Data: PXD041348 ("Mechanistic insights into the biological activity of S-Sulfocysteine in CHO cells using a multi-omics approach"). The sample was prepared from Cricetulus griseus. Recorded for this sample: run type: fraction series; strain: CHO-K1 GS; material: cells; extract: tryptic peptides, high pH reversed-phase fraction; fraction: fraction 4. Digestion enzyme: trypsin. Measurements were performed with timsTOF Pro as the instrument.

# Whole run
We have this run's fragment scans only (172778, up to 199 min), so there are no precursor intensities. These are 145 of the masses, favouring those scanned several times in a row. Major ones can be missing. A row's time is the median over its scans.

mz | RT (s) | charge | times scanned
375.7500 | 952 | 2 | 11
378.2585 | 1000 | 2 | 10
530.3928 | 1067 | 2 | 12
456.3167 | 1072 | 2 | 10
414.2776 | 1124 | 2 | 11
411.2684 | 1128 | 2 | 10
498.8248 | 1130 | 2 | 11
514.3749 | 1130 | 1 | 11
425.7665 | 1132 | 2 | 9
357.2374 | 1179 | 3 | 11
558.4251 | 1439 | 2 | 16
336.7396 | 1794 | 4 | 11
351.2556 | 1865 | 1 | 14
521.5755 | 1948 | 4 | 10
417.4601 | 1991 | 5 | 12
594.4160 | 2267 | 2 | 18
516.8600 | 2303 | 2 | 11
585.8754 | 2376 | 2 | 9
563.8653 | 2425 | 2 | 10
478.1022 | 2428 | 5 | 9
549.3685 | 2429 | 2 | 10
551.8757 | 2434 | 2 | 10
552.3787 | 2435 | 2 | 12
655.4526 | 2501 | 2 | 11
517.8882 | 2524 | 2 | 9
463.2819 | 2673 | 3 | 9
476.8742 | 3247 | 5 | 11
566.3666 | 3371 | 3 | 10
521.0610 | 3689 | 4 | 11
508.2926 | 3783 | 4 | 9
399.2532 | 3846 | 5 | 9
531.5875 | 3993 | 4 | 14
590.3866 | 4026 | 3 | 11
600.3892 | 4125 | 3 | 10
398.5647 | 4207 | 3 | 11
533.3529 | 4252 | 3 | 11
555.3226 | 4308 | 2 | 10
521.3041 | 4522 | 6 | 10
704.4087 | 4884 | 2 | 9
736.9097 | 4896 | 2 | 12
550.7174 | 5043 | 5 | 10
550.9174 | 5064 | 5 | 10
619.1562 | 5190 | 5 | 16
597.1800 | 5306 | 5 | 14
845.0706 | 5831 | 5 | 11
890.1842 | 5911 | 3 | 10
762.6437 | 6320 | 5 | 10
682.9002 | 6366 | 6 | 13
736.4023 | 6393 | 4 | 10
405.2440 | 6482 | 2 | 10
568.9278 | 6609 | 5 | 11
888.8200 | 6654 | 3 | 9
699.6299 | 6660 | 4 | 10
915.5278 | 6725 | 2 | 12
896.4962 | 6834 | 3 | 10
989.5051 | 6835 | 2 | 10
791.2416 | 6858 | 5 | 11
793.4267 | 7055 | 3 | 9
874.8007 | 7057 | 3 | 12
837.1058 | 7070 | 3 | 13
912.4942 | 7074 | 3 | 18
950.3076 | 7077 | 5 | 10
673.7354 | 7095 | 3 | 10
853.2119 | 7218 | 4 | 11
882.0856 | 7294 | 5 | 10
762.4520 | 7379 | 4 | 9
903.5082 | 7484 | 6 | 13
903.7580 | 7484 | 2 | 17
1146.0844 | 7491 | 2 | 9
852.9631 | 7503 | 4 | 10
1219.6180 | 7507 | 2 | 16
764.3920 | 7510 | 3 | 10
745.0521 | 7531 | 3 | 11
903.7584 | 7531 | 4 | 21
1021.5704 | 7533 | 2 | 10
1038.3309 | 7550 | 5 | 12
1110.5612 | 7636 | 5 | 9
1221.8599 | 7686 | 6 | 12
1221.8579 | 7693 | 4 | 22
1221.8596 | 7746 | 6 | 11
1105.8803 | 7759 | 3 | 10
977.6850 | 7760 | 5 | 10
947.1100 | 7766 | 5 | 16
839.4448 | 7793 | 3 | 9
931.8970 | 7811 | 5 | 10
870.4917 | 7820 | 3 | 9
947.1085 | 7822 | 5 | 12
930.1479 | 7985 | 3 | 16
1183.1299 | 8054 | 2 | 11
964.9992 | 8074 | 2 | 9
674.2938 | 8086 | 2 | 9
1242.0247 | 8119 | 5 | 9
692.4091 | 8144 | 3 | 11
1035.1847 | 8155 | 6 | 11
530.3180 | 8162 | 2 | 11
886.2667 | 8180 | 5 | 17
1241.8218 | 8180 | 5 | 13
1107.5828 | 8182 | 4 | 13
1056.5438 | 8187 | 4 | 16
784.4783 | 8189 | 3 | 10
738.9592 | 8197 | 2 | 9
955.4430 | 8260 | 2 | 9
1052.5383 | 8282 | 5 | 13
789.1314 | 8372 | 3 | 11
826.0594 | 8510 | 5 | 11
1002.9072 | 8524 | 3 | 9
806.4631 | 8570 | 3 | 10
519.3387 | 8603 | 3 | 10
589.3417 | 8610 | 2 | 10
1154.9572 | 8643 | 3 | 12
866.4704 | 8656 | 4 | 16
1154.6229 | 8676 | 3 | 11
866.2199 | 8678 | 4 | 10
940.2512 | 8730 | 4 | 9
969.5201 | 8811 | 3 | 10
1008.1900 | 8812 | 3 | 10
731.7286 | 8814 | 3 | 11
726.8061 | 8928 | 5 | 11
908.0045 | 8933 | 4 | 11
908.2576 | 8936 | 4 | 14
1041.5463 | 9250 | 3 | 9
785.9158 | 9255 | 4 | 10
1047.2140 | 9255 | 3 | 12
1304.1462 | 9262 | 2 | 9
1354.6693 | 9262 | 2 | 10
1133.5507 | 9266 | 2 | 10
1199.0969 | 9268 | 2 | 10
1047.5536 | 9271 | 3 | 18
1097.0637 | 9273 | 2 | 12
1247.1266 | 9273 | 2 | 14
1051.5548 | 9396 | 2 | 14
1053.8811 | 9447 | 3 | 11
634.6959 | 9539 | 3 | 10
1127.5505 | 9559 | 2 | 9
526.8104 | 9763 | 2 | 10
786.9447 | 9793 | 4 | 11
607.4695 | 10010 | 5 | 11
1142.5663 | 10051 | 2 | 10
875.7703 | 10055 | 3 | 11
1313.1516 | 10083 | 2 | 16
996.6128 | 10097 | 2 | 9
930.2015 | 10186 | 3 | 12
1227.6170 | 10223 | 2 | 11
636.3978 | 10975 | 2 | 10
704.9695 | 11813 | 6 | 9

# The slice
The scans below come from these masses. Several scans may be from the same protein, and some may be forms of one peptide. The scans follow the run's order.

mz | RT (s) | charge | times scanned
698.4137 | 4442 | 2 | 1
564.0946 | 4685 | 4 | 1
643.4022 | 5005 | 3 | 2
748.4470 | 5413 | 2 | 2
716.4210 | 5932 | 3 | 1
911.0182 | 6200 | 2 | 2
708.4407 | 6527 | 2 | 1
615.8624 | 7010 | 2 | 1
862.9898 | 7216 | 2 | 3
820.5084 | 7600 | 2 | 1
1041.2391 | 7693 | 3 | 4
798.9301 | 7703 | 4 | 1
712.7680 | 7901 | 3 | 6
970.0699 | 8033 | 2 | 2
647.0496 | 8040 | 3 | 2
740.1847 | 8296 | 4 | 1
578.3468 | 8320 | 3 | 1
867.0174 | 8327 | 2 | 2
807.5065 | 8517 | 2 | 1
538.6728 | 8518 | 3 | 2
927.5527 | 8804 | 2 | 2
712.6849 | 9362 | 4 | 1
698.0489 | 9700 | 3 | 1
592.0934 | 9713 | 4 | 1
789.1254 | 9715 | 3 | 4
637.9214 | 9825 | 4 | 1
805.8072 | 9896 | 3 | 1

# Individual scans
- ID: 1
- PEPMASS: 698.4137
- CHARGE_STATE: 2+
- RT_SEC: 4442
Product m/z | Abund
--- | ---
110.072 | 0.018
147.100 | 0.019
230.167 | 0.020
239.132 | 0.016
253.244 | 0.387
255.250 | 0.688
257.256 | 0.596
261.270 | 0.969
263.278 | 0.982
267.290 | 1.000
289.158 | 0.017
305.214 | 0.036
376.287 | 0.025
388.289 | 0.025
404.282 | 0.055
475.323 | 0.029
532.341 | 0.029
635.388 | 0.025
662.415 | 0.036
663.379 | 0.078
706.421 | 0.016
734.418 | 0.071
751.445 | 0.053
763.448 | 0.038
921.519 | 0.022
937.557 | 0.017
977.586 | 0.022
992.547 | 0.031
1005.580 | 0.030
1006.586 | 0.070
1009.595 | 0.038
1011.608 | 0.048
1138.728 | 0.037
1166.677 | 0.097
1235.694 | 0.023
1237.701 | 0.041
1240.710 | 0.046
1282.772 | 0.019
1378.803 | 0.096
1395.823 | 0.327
Matched peaks: 662.42 -> y3, 921.52 -> y6, 992.55 -> y7, 404.28 -> b1, 475.32 -> b2, 532.34 -> b3, 663.38 -> b4, 734.42 -> b5, 376.29 -> a1, 635.39 -> a4, 706.42 -> a5, 1395.82 -> parent, 305.21 -> tag ion
Proposed peptides:
1. (tmtpro)-VAGMAK(tmtpro)PN | 0.75
2. other | 0.25

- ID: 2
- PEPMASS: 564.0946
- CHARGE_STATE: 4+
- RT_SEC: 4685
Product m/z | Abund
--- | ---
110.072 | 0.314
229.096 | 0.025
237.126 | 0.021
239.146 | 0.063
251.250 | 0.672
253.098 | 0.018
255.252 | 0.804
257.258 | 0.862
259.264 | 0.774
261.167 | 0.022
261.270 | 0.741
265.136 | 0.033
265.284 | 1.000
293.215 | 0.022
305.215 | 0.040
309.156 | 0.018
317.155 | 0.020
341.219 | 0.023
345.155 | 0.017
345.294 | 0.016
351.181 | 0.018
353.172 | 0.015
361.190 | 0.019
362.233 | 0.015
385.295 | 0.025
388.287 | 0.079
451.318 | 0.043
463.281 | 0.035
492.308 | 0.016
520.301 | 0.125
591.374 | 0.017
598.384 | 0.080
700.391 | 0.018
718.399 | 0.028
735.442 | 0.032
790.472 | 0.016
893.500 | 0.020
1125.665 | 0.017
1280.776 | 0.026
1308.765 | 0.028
Matched peaks: 451.32 -> y1, 598.38 -> y2, 735.44 -> y3, 362.23 -> b1, 463.28 -> b2, 520.30 -> b3, 718.40 -> b5, 1308.77 -> b8, 700.39 -> b5-H2O, 893.50 -> b12-NH3(2+), 492.31 -> a3, 1280.78 -> a8, 110.07 -> immonium H
Proposed peptides:
1. (tmtpro)-GTGPTTGK(tmtpro)PLHFK(tmtpro) | 0.90

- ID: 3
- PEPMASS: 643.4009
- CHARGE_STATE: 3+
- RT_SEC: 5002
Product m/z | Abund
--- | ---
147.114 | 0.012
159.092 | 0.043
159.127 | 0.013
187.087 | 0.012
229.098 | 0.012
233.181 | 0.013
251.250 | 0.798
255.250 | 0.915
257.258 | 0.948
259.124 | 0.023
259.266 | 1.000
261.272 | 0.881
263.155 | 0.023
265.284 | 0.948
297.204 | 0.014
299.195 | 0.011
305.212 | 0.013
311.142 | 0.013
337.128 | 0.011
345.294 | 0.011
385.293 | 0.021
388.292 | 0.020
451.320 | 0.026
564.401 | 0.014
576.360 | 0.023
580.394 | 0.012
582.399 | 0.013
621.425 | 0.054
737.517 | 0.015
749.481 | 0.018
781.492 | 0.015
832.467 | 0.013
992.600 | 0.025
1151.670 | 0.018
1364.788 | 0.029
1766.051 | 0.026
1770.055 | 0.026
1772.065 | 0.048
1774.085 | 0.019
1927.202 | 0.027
Matched peaks: 451.32 -> y1, 564.40 -> y2, 621.43 -> y3, 749.48 -> y4, 992.60 -> y6, 737.52 -> b1, 1364.79 -> b7, 159.09 -> immonium W, 305.21 -> tag ion
Proposed peptides:
1. (tmtpro)-K(tmtpro)AQGWQGLK(tmtpro) | 0.90

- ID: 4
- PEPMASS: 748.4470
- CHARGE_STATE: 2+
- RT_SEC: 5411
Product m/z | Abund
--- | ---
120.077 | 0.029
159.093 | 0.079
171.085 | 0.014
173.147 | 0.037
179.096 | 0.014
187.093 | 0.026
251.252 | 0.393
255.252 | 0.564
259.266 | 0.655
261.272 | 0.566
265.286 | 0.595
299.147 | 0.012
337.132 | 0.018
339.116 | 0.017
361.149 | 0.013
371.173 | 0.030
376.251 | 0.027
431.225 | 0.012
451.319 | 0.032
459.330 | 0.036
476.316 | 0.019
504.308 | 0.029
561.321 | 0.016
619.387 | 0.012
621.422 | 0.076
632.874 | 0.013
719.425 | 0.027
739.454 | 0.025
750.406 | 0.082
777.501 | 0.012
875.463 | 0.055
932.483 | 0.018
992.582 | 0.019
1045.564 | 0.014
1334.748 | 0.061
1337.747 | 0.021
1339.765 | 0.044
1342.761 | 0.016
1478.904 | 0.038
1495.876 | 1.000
Compared with scan 3, this peptide measures about 432.30 Da lighter. The peaks in common include that scan's y1, y3 and y6. Moved by the same mass: that scan's b7 to 932.48 (b6 here).
Matched peaks: 451.32 -> y1, 621.42 -> y3, 992.58 -> y6, 376.25 -> b1, 504.31 -> b2, 561.32 -> b3, 875.46 -> b5, 932.48 -> b6, 1045.56 -> b7, 476.32 -> a2, 1495.88 -> parent, 159.09 -> immonium W
Proposed peptides:
1. (tmtpro)-AQGWQGLK(tmtpro) | 0.90

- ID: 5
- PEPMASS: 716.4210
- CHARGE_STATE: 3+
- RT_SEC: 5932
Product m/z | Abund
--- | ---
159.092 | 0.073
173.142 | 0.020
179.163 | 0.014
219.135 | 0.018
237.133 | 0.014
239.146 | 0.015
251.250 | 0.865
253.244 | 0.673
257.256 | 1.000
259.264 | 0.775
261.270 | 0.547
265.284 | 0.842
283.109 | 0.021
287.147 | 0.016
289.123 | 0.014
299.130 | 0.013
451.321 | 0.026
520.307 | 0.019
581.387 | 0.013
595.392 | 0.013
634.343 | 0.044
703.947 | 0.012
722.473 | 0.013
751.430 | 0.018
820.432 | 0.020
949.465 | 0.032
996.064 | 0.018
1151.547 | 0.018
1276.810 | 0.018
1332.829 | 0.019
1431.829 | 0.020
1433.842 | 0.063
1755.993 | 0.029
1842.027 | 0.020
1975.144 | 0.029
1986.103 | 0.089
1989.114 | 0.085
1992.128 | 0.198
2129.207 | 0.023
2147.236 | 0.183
Matched peaks: 451.32 -> y1, 1755.99 -> y9, 520.31 -> b2, 634.34 -> b3, 820.43 -> b4, 949.47 -> b5, 1151.55 -> b7, 2147.24 -> parent, 159.09 -> immonium W
Proposed peptides:
1. (tmtpro)-SQNWEMAIK(tmtpro)K(tmtpro) | 0.90

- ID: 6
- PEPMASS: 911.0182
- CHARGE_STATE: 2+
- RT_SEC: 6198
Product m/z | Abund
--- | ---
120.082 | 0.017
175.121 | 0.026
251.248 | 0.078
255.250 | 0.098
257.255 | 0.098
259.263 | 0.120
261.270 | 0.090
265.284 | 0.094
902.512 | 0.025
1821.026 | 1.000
Matched peaks: 175.12 -> y1, 902.51 -> parent-NH3(2+), 1821.03 -> parent, 120.08 -> immonium F
Proposed peptides:
1. (tmtpro)-QVNFQGQQVSLIR | 0.60
2. other | 0.40

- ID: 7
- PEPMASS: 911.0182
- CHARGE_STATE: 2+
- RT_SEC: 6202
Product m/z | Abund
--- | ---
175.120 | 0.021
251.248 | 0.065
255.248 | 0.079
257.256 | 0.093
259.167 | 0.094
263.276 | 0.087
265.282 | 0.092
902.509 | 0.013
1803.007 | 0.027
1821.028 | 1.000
Matched peaks: 175.12 -> y1, 902.51 -> parent-NH3(2+), 1821.03 -> parent
Proposed peptides:
1. (tmtpro)-QVNFQGQQVSLIR | 0.60
2. other | 0.40

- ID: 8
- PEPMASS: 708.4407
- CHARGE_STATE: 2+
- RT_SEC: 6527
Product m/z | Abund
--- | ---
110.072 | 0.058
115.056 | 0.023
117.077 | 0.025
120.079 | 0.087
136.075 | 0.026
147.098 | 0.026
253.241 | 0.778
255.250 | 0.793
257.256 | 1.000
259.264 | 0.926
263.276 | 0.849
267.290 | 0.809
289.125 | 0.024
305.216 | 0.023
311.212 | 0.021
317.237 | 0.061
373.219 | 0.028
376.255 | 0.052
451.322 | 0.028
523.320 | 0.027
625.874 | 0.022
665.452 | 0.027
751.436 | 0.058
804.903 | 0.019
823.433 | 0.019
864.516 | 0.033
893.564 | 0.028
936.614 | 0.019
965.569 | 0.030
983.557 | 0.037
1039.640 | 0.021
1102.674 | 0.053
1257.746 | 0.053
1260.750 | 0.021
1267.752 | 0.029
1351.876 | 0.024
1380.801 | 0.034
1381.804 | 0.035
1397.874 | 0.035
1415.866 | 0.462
Matched peaks: 451.32 -> y1, 665.45 -> y3, 893.56 -> y5, 376.26 -> b1, 523.32 -> b2, 751.44 -> b4, 864.52 -> b5, 965.57 -> b6, 120.08 -> immonium F, 305.22 -> tag ion
Proposed peptides:
1. (tmtpro)-AFVELTK(tmtpro) | 0.90

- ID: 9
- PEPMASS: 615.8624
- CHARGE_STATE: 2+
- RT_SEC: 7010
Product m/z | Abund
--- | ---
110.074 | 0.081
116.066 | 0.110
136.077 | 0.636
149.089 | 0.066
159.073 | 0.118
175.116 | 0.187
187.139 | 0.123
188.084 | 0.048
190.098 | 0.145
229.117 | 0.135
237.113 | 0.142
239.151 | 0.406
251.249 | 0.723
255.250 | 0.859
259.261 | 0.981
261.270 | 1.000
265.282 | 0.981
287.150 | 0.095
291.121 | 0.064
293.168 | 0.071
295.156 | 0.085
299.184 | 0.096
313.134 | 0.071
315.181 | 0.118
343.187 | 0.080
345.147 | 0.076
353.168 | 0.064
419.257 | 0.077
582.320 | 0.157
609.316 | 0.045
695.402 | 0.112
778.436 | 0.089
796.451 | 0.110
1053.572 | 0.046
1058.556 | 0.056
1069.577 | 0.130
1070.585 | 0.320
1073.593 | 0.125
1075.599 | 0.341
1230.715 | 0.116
Matched peaks: 175.12 -> y1, 419.26 -> b1, 582.32 -> b2, 695.40 -> b3, 796.45 -> b4, 778.44 -> b4-H2O, 1230.72 -> parent, 136.08 -> immonium Y
Proposed peptides:
1. (tmtpro)-NYLTIFR | 0.90

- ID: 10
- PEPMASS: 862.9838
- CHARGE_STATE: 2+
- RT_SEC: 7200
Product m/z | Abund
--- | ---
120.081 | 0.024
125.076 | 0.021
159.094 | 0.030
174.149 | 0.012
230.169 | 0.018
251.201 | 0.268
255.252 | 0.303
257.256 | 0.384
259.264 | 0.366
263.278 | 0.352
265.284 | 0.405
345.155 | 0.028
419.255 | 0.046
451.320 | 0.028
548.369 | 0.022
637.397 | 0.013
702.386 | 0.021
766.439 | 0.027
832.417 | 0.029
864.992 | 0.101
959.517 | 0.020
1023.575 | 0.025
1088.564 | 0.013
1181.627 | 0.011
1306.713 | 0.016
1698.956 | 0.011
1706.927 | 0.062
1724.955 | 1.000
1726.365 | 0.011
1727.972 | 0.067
Matched peaks: 451.32 -> y1, 637.40 -> y2, 766.44 -> y3, 1023.58 -> y6, 1306.71 -> y8, 419.26 -> b1, 702.39 -> b3, 959.52 -> b6, 1088.56 -> b7, 1724.96 -> parent
Proposed peptides:
1. (tmtpro)-NPWGTVEWK(tmtpro) | 0.90

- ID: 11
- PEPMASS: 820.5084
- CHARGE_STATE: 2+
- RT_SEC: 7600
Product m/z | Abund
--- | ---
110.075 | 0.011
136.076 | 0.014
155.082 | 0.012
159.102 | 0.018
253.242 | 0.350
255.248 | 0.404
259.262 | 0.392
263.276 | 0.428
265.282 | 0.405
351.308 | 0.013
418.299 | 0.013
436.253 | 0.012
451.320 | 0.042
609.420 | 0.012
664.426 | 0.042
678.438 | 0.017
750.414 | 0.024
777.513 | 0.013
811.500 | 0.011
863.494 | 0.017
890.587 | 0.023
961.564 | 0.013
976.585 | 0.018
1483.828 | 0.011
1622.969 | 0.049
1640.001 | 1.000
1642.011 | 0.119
Matched peaks: 451.32 -> y1, 664.43 -> y3, 777.51 -> y4, 890.59 -> y5, 436.25 -> b1, 750.41 -> b4, 863.49 -> b5, 976.59 -> b6, 811.50 -> parent-H2O(2+), 1640.00 -> parent
Proposed peptides:
1. (tmtpro)-MVNTLLNVK(tmtpro) | 0.90

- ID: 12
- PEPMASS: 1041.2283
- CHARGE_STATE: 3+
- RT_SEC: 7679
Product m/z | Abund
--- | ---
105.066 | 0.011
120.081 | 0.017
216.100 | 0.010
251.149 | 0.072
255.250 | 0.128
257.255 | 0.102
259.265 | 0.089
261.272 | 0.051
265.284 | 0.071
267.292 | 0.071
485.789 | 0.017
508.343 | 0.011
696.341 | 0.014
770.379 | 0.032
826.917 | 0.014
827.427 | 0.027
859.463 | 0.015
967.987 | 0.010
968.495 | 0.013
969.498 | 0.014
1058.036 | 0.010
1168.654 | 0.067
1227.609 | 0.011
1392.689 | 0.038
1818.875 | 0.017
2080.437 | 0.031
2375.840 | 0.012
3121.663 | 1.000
Matched peaks: 508.34 -> y2, 485.79 -> y6(2+), 859.46 -> b6, 1392.69 -> b11, 1227.61 -> b10-H2O, 3121.66 -> parent, 120.08 -> immonium F
Proposed peptides:
1. (tmtpro)-NAGPNTNGSQFFITTVPTPHLDGK(tmtpro) | 0.60
2. other | 0.40

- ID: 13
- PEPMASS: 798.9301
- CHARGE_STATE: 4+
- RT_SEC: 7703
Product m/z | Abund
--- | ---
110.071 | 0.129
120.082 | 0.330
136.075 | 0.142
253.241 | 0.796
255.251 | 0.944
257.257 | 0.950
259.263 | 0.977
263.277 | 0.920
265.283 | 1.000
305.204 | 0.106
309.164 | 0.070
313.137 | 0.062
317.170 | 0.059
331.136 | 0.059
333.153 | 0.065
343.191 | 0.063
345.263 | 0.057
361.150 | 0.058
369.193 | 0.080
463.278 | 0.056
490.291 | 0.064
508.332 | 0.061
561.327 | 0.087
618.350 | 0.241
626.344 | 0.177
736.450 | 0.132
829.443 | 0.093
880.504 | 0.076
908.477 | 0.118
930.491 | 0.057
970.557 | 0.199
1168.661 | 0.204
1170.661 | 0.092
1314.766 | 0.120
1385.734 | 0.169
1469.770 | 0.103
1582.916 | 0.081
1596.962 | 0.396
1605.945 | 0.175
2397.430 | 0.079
Matched peaks: 508.33 -> y2, 736.45 -> y4, 970.56 -> y6, 1168.66 -> y8, 1582.92 -> y12, 626.34 -> y14(3+), 490.29 -> b2, 561.33 -> b3, 618.35 -> b4, 829.44 -> b6, 930.49 -> b7, 110.07 -> immonium H, 120.08 -> immonium F
Proposed peptides:
1. (tmtpro)-ANAGPNTNGSQFFITTVPTPHLDGK(tmtpro) | 0.90

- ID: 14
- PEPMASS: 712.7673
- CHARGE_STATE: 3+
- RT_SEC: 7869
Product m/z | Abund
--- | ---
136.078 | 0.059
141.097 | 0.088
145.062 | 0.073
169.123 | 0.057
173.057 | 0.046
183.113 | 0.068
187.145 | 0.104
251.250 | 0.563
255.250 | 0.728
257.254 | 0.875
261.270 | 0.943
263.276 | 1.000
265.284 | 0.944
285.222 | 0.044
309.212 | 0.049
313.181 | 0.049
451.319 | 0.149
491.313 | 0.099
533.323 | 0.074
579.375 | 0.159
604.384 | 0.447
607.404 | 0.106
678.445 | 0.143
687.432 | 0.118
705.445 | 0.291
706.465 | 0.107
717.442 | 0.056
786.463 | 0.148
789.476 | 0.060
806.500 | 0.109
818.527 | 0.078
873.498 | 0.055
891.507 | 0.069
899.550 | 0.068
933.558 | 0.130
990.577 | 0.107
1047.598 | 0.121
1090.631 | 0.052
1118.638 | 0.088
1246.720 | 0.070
Matched peaks: 451.32 -> y1, 579.38 -> y2, 678.45 -> y3, 806.50 -> y4, 491.31 -> b2, 705.45 -> b4, 818.53 -> b5, 933.56 -> b6, 990.58 -> b7, 1047.60 -> b8, 1118.64 -> b9, 789.48 -> y4-NH3, 687.43 -> b4-H2O
Proposed peptides:
1. (tmtpro)-SVITLDGGALVQVQK(tmtpro) | 0.99

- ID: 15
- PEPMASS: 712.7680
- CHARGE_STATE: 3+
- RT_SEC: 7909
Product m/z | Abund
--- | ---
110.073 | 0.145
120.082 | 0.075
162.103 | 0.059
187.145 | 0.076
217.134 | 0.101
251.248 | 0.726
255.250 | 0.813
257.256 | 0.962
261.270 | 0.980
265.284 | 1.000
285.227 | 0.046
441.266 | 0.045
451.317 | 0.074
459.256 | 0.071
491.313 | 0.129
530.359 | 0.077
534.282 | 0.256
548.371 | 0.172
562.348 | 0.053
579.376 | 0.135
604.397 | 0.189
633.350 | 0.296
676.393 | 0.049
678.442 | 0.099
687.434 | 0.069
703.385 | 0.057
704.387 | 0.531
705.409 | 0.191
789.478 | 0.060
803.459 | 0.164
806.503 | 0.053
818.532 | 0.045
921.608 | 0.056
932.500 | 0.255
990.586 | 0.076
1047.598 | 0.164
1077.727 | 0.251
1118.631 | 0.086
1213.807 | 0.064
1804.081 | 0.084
The same precursor as scan 14. Recurring here: that scan's b5, b7, b8, b9, y1, y2, y3 and y4.
Matched peaks: 451.32 -> y1, 579.38 -> y2, 678.44 -> y3, 806.50 -> y4, 491.31 -> b2, 604.40 -> b3, 818.53 -> b5, 990.59 -> b7, 1047.60 -> b8, 1118.63 -> b9, 562.35 -> y2-NH3, 789.48 -> y4-NH3, 687.43 -> b4-H2O
Proposed peptides:
1. (tmtpro)-SVITLDGGALVQVQK(tmtpro) | 0.90

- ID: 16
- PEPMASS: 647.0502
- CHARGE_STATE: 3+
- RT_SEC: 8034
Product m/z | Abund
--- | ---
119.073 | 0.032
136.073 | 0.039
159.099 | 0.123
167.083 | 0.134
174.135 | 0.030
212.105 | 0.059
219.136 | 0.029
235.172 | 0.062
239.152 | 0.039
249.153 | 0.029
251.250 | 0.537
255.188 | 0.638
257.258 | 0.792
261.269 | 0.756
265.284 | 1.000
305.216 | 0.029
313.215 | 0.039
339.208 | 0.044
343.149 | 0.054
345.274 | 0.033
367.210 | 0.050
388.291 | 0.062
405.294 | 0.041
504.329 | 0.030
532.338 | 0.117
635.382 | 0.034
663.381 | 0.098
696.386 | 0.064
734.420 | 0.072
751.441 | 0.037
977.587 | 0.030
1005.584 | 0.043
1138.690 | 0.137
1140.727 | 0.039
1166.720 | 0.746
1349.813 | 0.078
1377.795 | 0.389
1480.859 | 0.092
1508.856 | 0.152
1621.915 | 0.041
Matched peaks: 532.34 -> b3, 663.38 -> b4, 734.42 -> b5, 1166.72 -> b6, 1377.80 -> b8, 1508.86 -> b9, 1621.92 -> b10, 635.38 -> a4, 1349.81 -> a8, 1480.86 -> a9, 305.22 -> tag ion
Proposed peptides:
1. (tmtpro)-VAGMAK(tmtpro)PNMIISV | 0.99

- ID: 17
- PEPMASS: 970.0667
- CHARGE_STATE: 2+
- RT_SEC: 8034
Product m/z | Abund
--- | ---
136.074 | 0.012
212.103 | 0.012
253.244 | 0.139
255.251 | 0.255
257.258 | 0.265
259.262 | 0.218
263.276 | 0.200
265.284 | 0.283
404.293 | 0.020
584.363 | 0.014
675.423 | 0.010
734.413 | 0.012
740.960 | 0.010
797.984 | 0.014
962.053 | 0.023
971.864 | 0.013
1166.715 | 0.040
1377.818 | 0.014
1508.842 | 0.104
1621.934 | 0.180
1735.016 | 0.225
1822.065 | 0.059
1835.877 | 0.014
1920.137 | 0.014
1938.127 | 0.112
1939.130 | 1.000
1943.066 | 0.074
The same neutral mass as scan 16, at another charge and at about the same time. Shared peaks include scan 16's b5, b6, b8, b9 and b10.
Matched peaks: 734.41 -> b5, 1166.72 -> b6, 1377.82 -> b8, 1508.84 -> b9, 1621.93 -> b10, 1735.02 -> b11, 1822.07 -> b12, 1939.13 -> parent
Proposed peptides:
1. (tmtpro)-VAGMAK(tmtpro)PNMIISV | 0.99

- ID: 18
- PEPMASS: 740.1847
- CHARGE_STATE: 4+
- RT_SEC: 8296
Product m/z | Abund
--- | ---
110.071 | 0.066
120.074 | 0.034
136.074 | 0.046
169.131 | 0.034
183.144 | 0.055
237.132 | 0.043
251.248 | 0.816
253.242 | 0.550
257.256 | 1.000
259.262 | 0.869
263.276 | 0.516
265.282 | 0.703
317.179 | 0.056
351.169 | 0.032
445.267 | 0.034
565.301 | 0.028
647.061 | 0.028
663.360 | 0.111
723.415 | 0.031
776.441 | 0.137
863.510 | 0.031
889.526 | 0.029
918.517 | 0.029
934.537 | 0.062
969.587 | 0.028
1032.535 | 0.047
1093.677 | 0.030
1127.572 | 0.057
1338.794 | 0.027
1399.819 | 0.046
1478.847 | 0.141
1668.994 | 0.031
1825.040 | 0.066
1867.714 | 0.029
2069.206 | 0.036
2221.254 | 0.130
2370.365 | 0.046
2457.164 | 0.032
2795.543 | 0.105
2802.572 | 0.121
Matched peaks: 1668.99 -> y9, 863.51 -> y10(2+), 969.59 -> y12(2+), 2069.21 -> y13, 663.36 -> b4, 776.44 -> b5, 889.53 -> b6
Proposed peptides:
1. (tmtpro)-GSDVIIMLVGNK(tmtpro)TDLADK(tmtpro)R | 0.85
2. other | 0.15

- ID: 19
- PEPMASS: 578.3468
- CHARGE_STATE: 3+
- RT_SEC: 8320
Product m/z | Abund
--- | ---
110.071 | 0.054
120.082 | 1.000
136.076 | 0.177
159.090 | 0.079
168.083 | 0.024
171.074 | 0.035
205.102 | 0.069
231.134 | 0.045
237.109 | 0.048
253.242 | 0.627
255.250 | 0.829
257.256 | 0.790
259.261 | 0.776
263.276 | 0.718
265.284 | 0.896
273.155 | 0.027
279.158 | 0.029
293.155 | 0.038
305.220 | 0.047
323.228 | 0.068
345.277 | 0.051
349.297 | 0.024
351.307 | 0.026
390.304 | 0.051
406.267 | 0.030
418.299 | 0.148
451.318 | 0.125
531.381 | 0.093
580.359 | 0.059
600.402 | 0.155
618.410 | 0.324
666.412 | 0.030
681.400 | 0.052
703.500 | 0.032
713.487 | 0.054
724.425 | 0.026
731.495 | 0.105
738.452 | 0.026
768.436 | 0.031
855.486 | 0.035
Matched peaks: 451.32 -> y1, 580.36 -> y2, 681.40 -> y3, 768.44 -> y4, 418.30 -> b1, 531.38 -> b2, 618.41 -> b3, 731.50 -> b4, 600.40 -> b3-H2O, 713.49 -> b4-H2O, 390.30 -> a1, 703.50 -> a4, 120.08 -> immonium F
Proposed peptides:
1. (tmtpro)-IISIFSSTEK(tmtpro) | 0.99

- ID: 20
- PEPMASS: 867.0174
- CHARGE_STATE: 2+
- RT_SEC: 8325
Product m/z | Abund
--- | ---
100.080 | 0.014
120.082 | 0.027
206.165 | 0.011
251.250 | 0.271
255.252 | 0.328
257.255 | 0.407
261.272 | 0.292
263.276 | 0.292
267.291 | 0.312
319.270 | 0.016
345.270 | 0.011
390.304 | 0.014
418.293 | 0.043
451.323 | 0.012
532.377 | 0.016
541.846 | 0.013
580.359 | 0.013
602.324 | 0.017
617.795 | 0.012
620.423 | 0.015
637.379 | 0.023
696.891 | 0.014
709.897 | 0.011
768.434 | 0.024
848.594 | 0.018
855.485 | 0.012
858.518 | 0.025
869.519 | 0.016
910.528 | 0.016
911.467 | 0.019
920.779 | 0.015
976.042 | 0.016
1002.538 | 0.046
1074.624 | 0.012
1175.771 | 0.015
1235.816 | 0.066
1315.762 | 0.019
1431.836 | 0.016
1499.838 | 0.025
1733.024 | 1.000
The same neutral mass as scan 19, in a different charge state and at about the same time. Recurring here: that scan's b1, y1, y2 and y4.
Matched peaks: 451.32 -> y1, 580.36 -> y2, 768.43 -> y4, 855.49 -> y5, 1002.54 -> y6, 1315.76 -> y9, 418.29 -> b1, 390.30 -> a1, 858.52 -> parent-NH3(2+), 1733.02 -> parent, 120.08 -> immonium F
Proposed peptides:
1. (tmtpro)-IISIFSSTEK(tmtpro) | 0.90

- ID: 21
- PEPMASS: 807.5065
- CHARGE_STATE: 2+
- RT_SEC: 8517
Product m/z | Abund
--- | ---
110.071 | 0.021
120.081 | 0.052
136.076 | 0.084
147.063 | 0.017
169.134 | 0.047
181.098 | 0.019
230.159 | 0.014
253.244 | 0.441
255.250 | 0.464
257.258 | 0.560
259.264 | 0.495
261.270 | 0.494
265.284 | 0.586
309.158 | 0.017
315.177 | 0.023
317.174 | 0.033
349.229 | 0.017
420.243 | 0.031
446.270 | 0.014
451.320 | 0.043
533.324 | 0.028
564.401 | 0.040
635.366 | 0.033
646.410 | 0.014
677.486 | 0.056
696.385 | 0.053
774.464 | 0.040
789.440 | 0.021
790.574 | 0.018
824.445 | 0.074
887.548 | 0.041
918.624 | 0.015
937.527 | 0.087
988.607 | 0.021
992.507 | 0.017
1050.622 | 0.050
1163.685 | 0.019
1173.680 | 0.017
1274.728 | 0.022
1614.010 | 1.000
Matched peaks: 451.32 -> y1, 564.40 -> y2, 677.49 -> y3, 790.57 -> y4, 918.62 -> y5, 420.24 -> b1, 533.32 -> b2, 696.39 -> b3, 824.45 -> b4, 937.53 -> b5, 1050.62 -> b6, 1163.69 -> b7, 1614.01 -> parent, 136.08 -> immonium Y
Proposed peptides:
1. (tmtpro)-DLYQIILK(tmtpro) | 0.90

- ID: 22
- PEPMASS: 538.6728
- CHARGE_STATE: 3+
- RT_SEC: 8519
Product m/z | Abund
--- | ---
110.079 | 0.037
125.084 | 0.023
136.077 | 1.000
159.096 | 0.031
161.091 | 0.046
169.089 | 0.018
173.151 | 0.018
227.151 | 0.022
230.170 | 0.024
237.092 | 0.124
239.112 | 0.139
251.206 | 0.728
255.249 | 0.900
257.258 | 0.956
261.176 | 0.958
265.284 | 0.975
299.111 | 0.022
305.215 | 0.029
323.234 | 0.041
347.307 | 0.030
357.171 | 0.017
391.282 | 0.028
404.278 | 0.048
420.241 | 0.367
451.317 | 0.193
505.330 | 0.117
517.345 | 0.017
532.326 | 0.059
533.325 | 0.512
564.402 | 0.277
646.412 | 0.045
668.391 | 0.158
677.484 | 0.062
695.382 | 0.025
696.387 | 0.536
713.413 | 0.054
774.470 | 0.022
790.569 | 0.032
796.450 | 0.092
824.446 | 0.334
The same neutral mass as scan 21, in a different charge state and at about the same time. Shared peaks include that scan's b1, b2, b3, b4, y1, y2, y3 and y4.
Matched peaks: 451.32 -> y1, 564.40 -> y2, 677.48 -> y3, 790.57 -> y4, 420.24 -> b1, 533.33 -> b2, 696.39 -> b3, 824.45 -> b4, 505.33 -> a2, 668.39 -> a3, 796.45 -> a4, 136.08 -> immonium Y, 305.22 -> tag ion
Proposed peptides:
1. (tmtpro)-DLYQIILK(tmtpro) | 0.99

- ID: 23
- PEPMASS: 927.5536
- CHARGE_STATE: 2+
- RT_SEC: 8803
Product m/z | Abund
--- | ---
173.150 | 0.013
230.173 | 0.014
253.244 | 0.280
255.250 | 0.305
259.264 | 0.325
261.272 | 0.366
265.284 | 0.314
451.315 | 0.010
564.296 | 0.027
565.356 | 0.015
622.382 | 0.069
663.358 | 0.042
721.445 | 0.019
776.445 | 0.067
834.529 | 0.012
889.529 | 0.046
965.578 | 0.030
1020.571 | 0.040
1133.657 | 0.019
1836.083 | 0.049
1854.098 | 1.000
Relative to scan 18, this peptide measures about 1103.62 Da lighter. The peaks in common include that scan's b4, b5 and b6. Shifted by that mass: scan 18's y13 to 965.58 (y6 here).
Matched peaks: 451.32 -> y1, 565.36 -> y2, 622.38 -> y3, 721.45 -> y4, 834.53 -> y5, 965.58 -> y6, 564.30 -> b3, 663.36 -> b4, 776.45 -> b5, 889.53 -> b6, 1020.57 -> b7, 1133.66 -> b8, 1854.10 -> parent
Proposed peptides:
1. (tmtpro)-GSDVIIMLVGNK(tmtpro) | 0.90

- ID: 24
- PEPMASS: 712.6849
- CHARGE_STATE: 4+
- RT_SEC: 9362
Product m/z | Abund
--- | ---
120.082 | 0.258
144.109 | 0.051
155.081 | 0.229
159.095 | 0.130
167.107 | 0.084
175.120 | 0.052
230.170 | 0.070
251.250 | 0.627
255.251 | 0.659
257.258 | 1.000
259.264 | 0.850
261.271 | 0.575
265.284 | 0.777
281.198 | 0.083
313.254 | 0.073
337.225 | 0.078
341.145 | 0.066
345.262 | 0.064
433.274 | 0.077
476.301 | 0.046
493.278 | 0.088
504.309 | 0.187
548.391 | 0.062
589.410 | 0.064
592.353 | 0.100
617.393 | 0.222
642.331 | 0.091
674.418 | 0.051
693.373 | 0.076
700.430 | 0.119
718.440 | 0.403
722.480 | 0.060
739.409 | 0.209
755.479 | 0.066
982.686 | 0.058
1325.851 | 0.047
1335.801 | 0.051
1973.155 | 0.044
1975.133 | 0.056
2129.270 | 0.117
Matched peaks: 982.69 -> y3, 548.39 -> y4(2+), 433.27 -> b1, 504.31 -> b2, 617.39 -> b3, 718.44 -> b4, 700.43 -> b4-H2O
Proposed peptides:
1. (tmtpro)-QALTPPGLQEAINDLVK(tmtpro)K(tmtpro) | 0.90

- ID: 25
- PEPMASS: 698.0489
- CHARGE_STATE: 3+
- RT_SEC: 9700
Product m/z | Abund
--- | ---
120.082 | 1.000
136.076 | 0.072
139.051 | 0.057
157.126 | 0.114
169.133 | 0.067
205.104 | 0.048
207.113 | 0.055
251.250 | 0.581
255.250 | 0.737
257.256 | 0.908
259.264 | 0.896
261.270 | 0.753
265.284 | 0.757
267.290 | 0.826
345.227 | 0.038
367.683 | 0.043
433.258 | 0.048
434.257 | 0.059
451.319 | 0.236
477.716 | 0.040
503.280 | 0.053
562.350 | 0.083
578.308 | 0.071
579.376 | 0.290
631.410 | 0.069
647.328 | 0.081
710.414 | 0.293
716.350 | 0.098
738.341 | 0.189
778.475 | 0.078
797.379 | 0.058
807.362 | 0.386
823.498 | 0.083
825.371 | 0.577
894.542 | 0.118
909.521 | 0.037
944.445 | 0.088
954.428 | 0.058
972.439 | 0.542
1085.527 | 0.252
Matched peaks: 451.32 -> y1, 579.38 -> y2, 710.41 -> y3, 823.50 -> y4, 894.54 -> y5, 434.26 -> b1, 578.31 -> b3, 738.34 -> b4, 825.37 -> b5, 972.44 -> b6, 1085.53 -> b7, 562.35 -> y2-NH3, 503.28 -> b2-H2O, 807.36 -> b5-H2O, 954.43 -> b6-H2O, 797.38 -> a5, 944.45 -> a6, 120.08 -> immonium F
Proposed peptides:
1. (tmtpro)-ESGC(cam)SFLLALMQK(tmtpro) | 0.99

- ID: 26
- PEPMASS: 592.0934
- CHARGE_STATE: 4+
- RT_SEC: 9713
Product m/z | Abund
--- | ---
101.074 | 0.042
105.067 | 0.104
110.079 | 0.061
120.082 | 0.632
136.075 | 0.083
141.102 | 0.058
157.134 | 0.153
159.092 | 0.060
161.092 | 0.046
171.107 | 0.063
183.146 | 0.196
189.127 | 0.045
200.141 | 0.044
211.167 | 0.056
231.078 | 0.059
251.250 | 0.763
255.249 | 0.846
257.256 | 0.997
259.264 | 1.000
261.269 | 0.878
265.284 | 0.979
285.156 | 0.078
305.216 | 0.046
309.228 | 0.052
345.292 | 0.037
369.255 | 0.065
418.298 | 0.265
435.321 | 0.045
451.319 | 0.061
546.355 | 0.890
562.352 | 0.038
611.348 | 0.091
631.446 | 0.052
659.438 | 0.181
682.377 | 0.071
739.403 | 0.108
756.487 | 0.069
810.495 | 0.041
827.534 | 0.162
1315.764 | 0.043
Matched peaks: 451.32 -> y1, 611.35 -> y2, 682.38 -> y3, 739.40 -> y4, 418.30 -> b1, 546.36 -> b2, 756.49 -> b4, 827.53 -> b5, 810.50 -> b5-NH3, 305.22 -> tag ion
Proposed peptides:
1. (tmtpro)-LQPIALSC(cam)VLNIGAC(cam)K(tmtpro) | 0.98

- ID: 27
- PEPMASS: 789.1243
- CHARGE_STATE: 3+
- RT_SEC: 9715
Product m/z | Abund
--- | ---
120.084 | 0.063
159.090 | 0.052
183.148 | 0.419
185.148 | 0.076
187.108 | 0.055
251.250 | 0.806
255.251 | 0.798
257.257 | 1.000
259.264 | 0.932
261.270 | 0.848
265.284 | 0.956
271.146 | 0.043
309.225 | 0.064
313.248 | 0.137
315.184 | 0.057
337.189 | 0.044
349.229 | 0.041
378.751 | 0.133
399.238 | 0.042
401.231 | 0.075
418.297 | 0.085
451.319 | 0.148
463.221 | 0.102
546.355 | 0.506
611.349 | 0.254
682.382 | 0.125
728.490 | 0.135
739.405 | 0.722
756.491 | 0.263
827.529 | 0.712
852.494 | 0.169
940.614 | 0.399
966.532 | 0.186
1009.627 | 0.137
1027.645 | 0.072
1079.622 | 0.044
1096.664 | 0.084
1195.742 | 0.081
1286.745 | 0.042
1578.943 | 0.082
The same neutral mass as scan 26, at another charge and at about the same time. Recurring here: scan 26's b1, b2, b4, b5, y1, y2, y3 and y4.
Matched peaks: 451.32 -> y1, 611.35 -> y2, 682.38 -> y3, 739.41 -> y4, 852.49 -> y5, 966.53 -> y6, 1079.62 -> y7, 418.30 -> b1, 546.36 -> b2, 756.49 -> b4, 827.53 -> b5, 940.61 -> b6, 1027.65 -> b7, 1286.75 -> b9, 1009.63 -> b7-H2O
Proposed peptides:
1. (tmtpro)-LQPIALSC(cam)VLNIGAC(cam)K(tmtpro) | 0.99

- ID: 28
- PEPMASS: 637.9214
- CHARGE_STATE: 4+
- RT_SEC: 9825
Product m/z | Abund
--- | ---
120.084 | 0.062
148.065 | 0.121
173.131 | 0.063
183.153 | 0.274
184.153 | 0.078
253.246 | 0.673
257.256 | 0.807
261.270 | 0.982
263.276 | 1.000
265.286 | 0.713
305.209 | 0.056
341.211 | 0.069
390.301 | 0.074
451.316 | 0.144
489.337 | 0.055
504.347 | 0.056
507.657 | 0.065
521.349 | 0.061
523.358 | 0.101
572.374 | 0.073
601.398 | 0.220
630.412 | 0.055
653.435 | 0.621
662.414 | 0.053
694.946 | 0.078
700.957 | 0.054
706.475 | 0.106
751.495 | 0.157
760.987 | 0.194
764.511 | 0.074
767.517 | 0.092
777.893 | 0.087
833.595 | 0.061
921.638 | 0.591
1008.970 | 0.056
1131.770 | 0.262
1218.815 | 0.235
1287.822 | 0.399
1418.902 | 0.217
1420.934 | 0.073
Matched peaks: 451.32 -> y1, 706.48 -> y4, 489.34 -> b2, 921.64 -> b3, 1131.77 -> b5, 1218.82 -> b6, 653.44 -> b7(2+), 1418.90 -> b8, 504.35 -> y2-H2O, 601.40 -> b6-NH3(2+), 1287.82 -> b7-H2O, 700.96 -> b8-H2O(2+), 751.50 -> b9-H2O(2+), 390.30 -> a1
Proposed peptides:
1. (tmtpro)-LAK(tmtpro)PLSSLTPLIIAAK(tmtpro) | 0.50
2. (tmtpro)-LAK(tmtpro)PLSSLTPLILAAK(tmtpro) | 0.50
I/L variants: identical fragment masses.

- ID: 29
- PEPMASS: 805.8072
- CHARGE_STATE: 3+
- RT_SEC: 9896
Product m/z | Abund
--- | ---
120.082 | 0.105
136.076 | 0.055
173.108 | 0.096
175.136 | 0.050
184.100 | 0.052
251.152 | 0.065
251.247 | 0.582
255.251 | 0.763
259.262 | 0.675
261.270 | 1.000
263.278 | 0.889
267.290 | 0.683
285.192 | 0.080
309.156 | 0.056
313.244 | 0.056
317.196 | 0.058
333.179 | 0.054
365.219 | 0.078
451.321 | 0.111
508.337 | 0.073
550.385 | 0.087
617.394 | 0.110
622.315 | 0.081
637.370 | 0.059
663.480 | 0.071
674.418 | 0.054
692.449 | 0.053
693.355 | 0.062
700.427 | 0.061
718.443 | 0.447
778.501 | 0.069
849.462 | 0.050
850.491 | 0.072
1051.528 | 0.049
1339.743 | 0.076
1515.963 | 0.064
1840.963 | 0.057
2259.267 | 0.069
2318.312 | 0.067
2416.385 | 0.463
Compared with scan 24, this peptide measures about 432.31 Da lighter. Shared peaks include that scan's b3 and b4. Shifted by that mass: scan 24's y3 to 550.39 (y2 here).
Matched peaks: 451.32 -> y1, 550.39 -> y2, 663.48 -> y3, 778.50 -> y4, 617.39 -> b3, 718.44 -> b4, 1339.74 -> b10, 700.43 -> b4-H2O
Proposed peptides:
1. (tmtpro)-QALTPPGLQEAINDLVK(tmtpro) | 0.90

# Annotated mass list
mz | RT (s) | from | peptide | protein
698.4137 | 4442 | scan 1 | (tmtpro)-VAGMAK(tmtpro)PN (uncertain) | Fabp4, if the peptide is right
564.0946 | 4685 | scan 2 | (tmtpro)-GTGPTTGK(tmtpro)PLHFK(tmtpro) | Peptidyl-prolyl cis-trans isomerase D (A0A3L7IHP4)
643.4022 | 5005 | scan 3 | (tmtpro)-K(tmtpro)AQGWQGLK(tmtpro) | Peptidyl-prolyl cis-trans isomerase D (A0A3L7IHP4)
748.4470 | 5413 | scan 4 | (tmtpro)-AQGWQGLK(tmtpro) | Peptidyl-prolyl cis-trans isomerase D (A0A3L7IHP4)
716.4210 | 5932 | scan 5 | (tmtpro)-SQNWEMAIK(tmtpro)K(tmtpro) | Peptidyl-prolyl cis-trans isomerase D (A0A3L7IHP4)
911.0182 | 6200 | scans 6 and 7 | (tmtpro)-QVNFQGQQVSLIR (uncertain) | Calpain-1 catalytic subunit (G3ILW1), if the peptide is right
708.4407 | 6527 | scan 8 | (tmtpro)-AFVELTK(tmtpro) | Pgm3
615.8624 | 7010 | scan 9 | (tmtpro)-NYLTIFR | Calpain-1 catalytic subunit (G3ILW1)
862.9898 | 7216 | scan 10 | (tmtpro)-NPWGTVEWK(tmtpro) | Calpain-1 catalytic subunit (G3ILW1)
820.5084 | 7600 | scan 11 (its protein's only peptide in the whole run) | (tmtpro)-MVNTLLNVK(tmtpro) | D-aminoacyl-tRNA deacylase (A0A061I3B6) (rests on one peptide)
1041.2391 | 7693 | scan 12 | (tmtpro)-NAGPNTNGSQFFITTVPTPHLDGK(tmtpro) (uncertain) | Peptidyl-prolyl cis-trans isomerase D (A0A3L7IHP4), if the peptide is right
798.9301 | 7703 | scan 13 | (tmtpro)-ANAGPNTNGSQFFITTVPTPHLDGK(tmtpro) | Peptidyl-prolyl cis-trans isomerase D (A0A3L7IHP4)
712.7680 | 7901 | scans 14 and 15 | (tmtpro)-SVITLDGGALVQVQK(tmtpro) | Fabp4
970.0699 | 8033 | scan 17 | (tmtpro)-VAGMAK(tmtpro)PNMIISV | Fabp4
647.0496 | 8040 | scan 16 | (tmtpro)-VAGMAK(tmtpro)PNMIISV | Fabp4
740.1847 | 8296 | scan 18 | (tmtpro)-GSDVIIMLVGNK(tmtpro)TDLADK(tmtpro)R | Rab6a
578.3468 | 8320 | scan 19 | (tmtpro)-IISIFSSTEK(tmtpro) | Pak2
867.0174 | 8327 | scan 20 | (tmtpro)-IISIFSSTEK(tmtpro) | Pak2
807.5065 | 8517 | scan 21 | (tmtpro)-DLYQIILK(tmtpro) | Calpain-1 catalytic subunit (G3ILW1)
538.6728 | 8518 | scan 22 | (tmtpro)-DLYQIILK(tmtpro) | Calpain-1 catalytic subunit (G3ILW1)
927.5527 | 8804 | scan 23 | (tmtpro)-GSDVIIMLVGNK(tmtpro) | Rab6a
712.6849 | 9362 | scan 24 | (tmtpro)-QALTPPGLQEAINDLVK(tmtpro)K(tmtpro) | Pgm3
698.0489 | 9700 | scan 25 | (tmtpro)-ESGC(cam)SFLLALMQK(tmtpro) | Calpain-1 catalytic subunit (G3ILW1)
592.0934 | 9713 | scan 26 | (tmtpro)-LQPIALSC(cam)VLNIGAC(cam)K(tmtpro) | Peptidyl-prolyl cis-trans isomerase D (A0A3L7IHP4)
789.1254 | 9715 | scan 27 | (tmtpro)-LQPIALSC(cam)VLNIGAC(cam)K(tmtpro) | Peptidyl-prolyl cis-trans isomerase D (A0A3L7IHP4)
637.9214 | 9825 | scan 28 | (tmtpro)-LAK(tmtpro)PLSSLTPLIIAAK(tmtpro) (I or L uncertain) | Pak2
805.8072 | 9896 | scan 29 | (tmtpro)-QALTPPGLQEAINDLVK(tmtpro) | Pgm3

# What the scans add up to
- Scans 2, 3, 4, 5, 13, 26 and 27: 6 peptides of Peptidyl-prolyl cis-trans isomerase D (LOC100752921, A0A3L7IHP4). These scans cover residues 57-69, 121-145, 236-245, 268-283 and 313-321 of its 370 residues. Scan 12 may belong here too.
- Scans 8, 24 and 29: 3 peptides of Phosphoacetylglucosamine mutase (Pgm3, G3GTC9). These scans cover residues 190-196 and 470-487 of its 542 residues.
- Scans 9, 10, 21, 22 and 25: 4 peptides of Calpain-1 catalytic subunit (I79_024883, G3ILW1). These scans cover residues 233-240, 296-304, 414-426 and 618-624 of its 740 residues. Scans 6 and 7 may belong here too.
- Scans 14, 15, 16 and 17: 2 peptides of Fatty acid binding protein 4, adipocyte (Fabp4, G3I4E8). These scans cover residues 33-45 and 83-97 of its 132 residues. Scan 1 may belong here too.
- Scans 18 and 23: 2 peptides of Ras-related protein Rab-6A (Rab6a, A0A8C2MK50). These scans cover residues 116-134 of its 208 residues.
- Scans 19, 20 and 28: 2 peptides of non-specific serine/threonine protein kinase (Pak2, G3GSK4). These scans cover residues 53-62 and 502-517 of its 524 residues.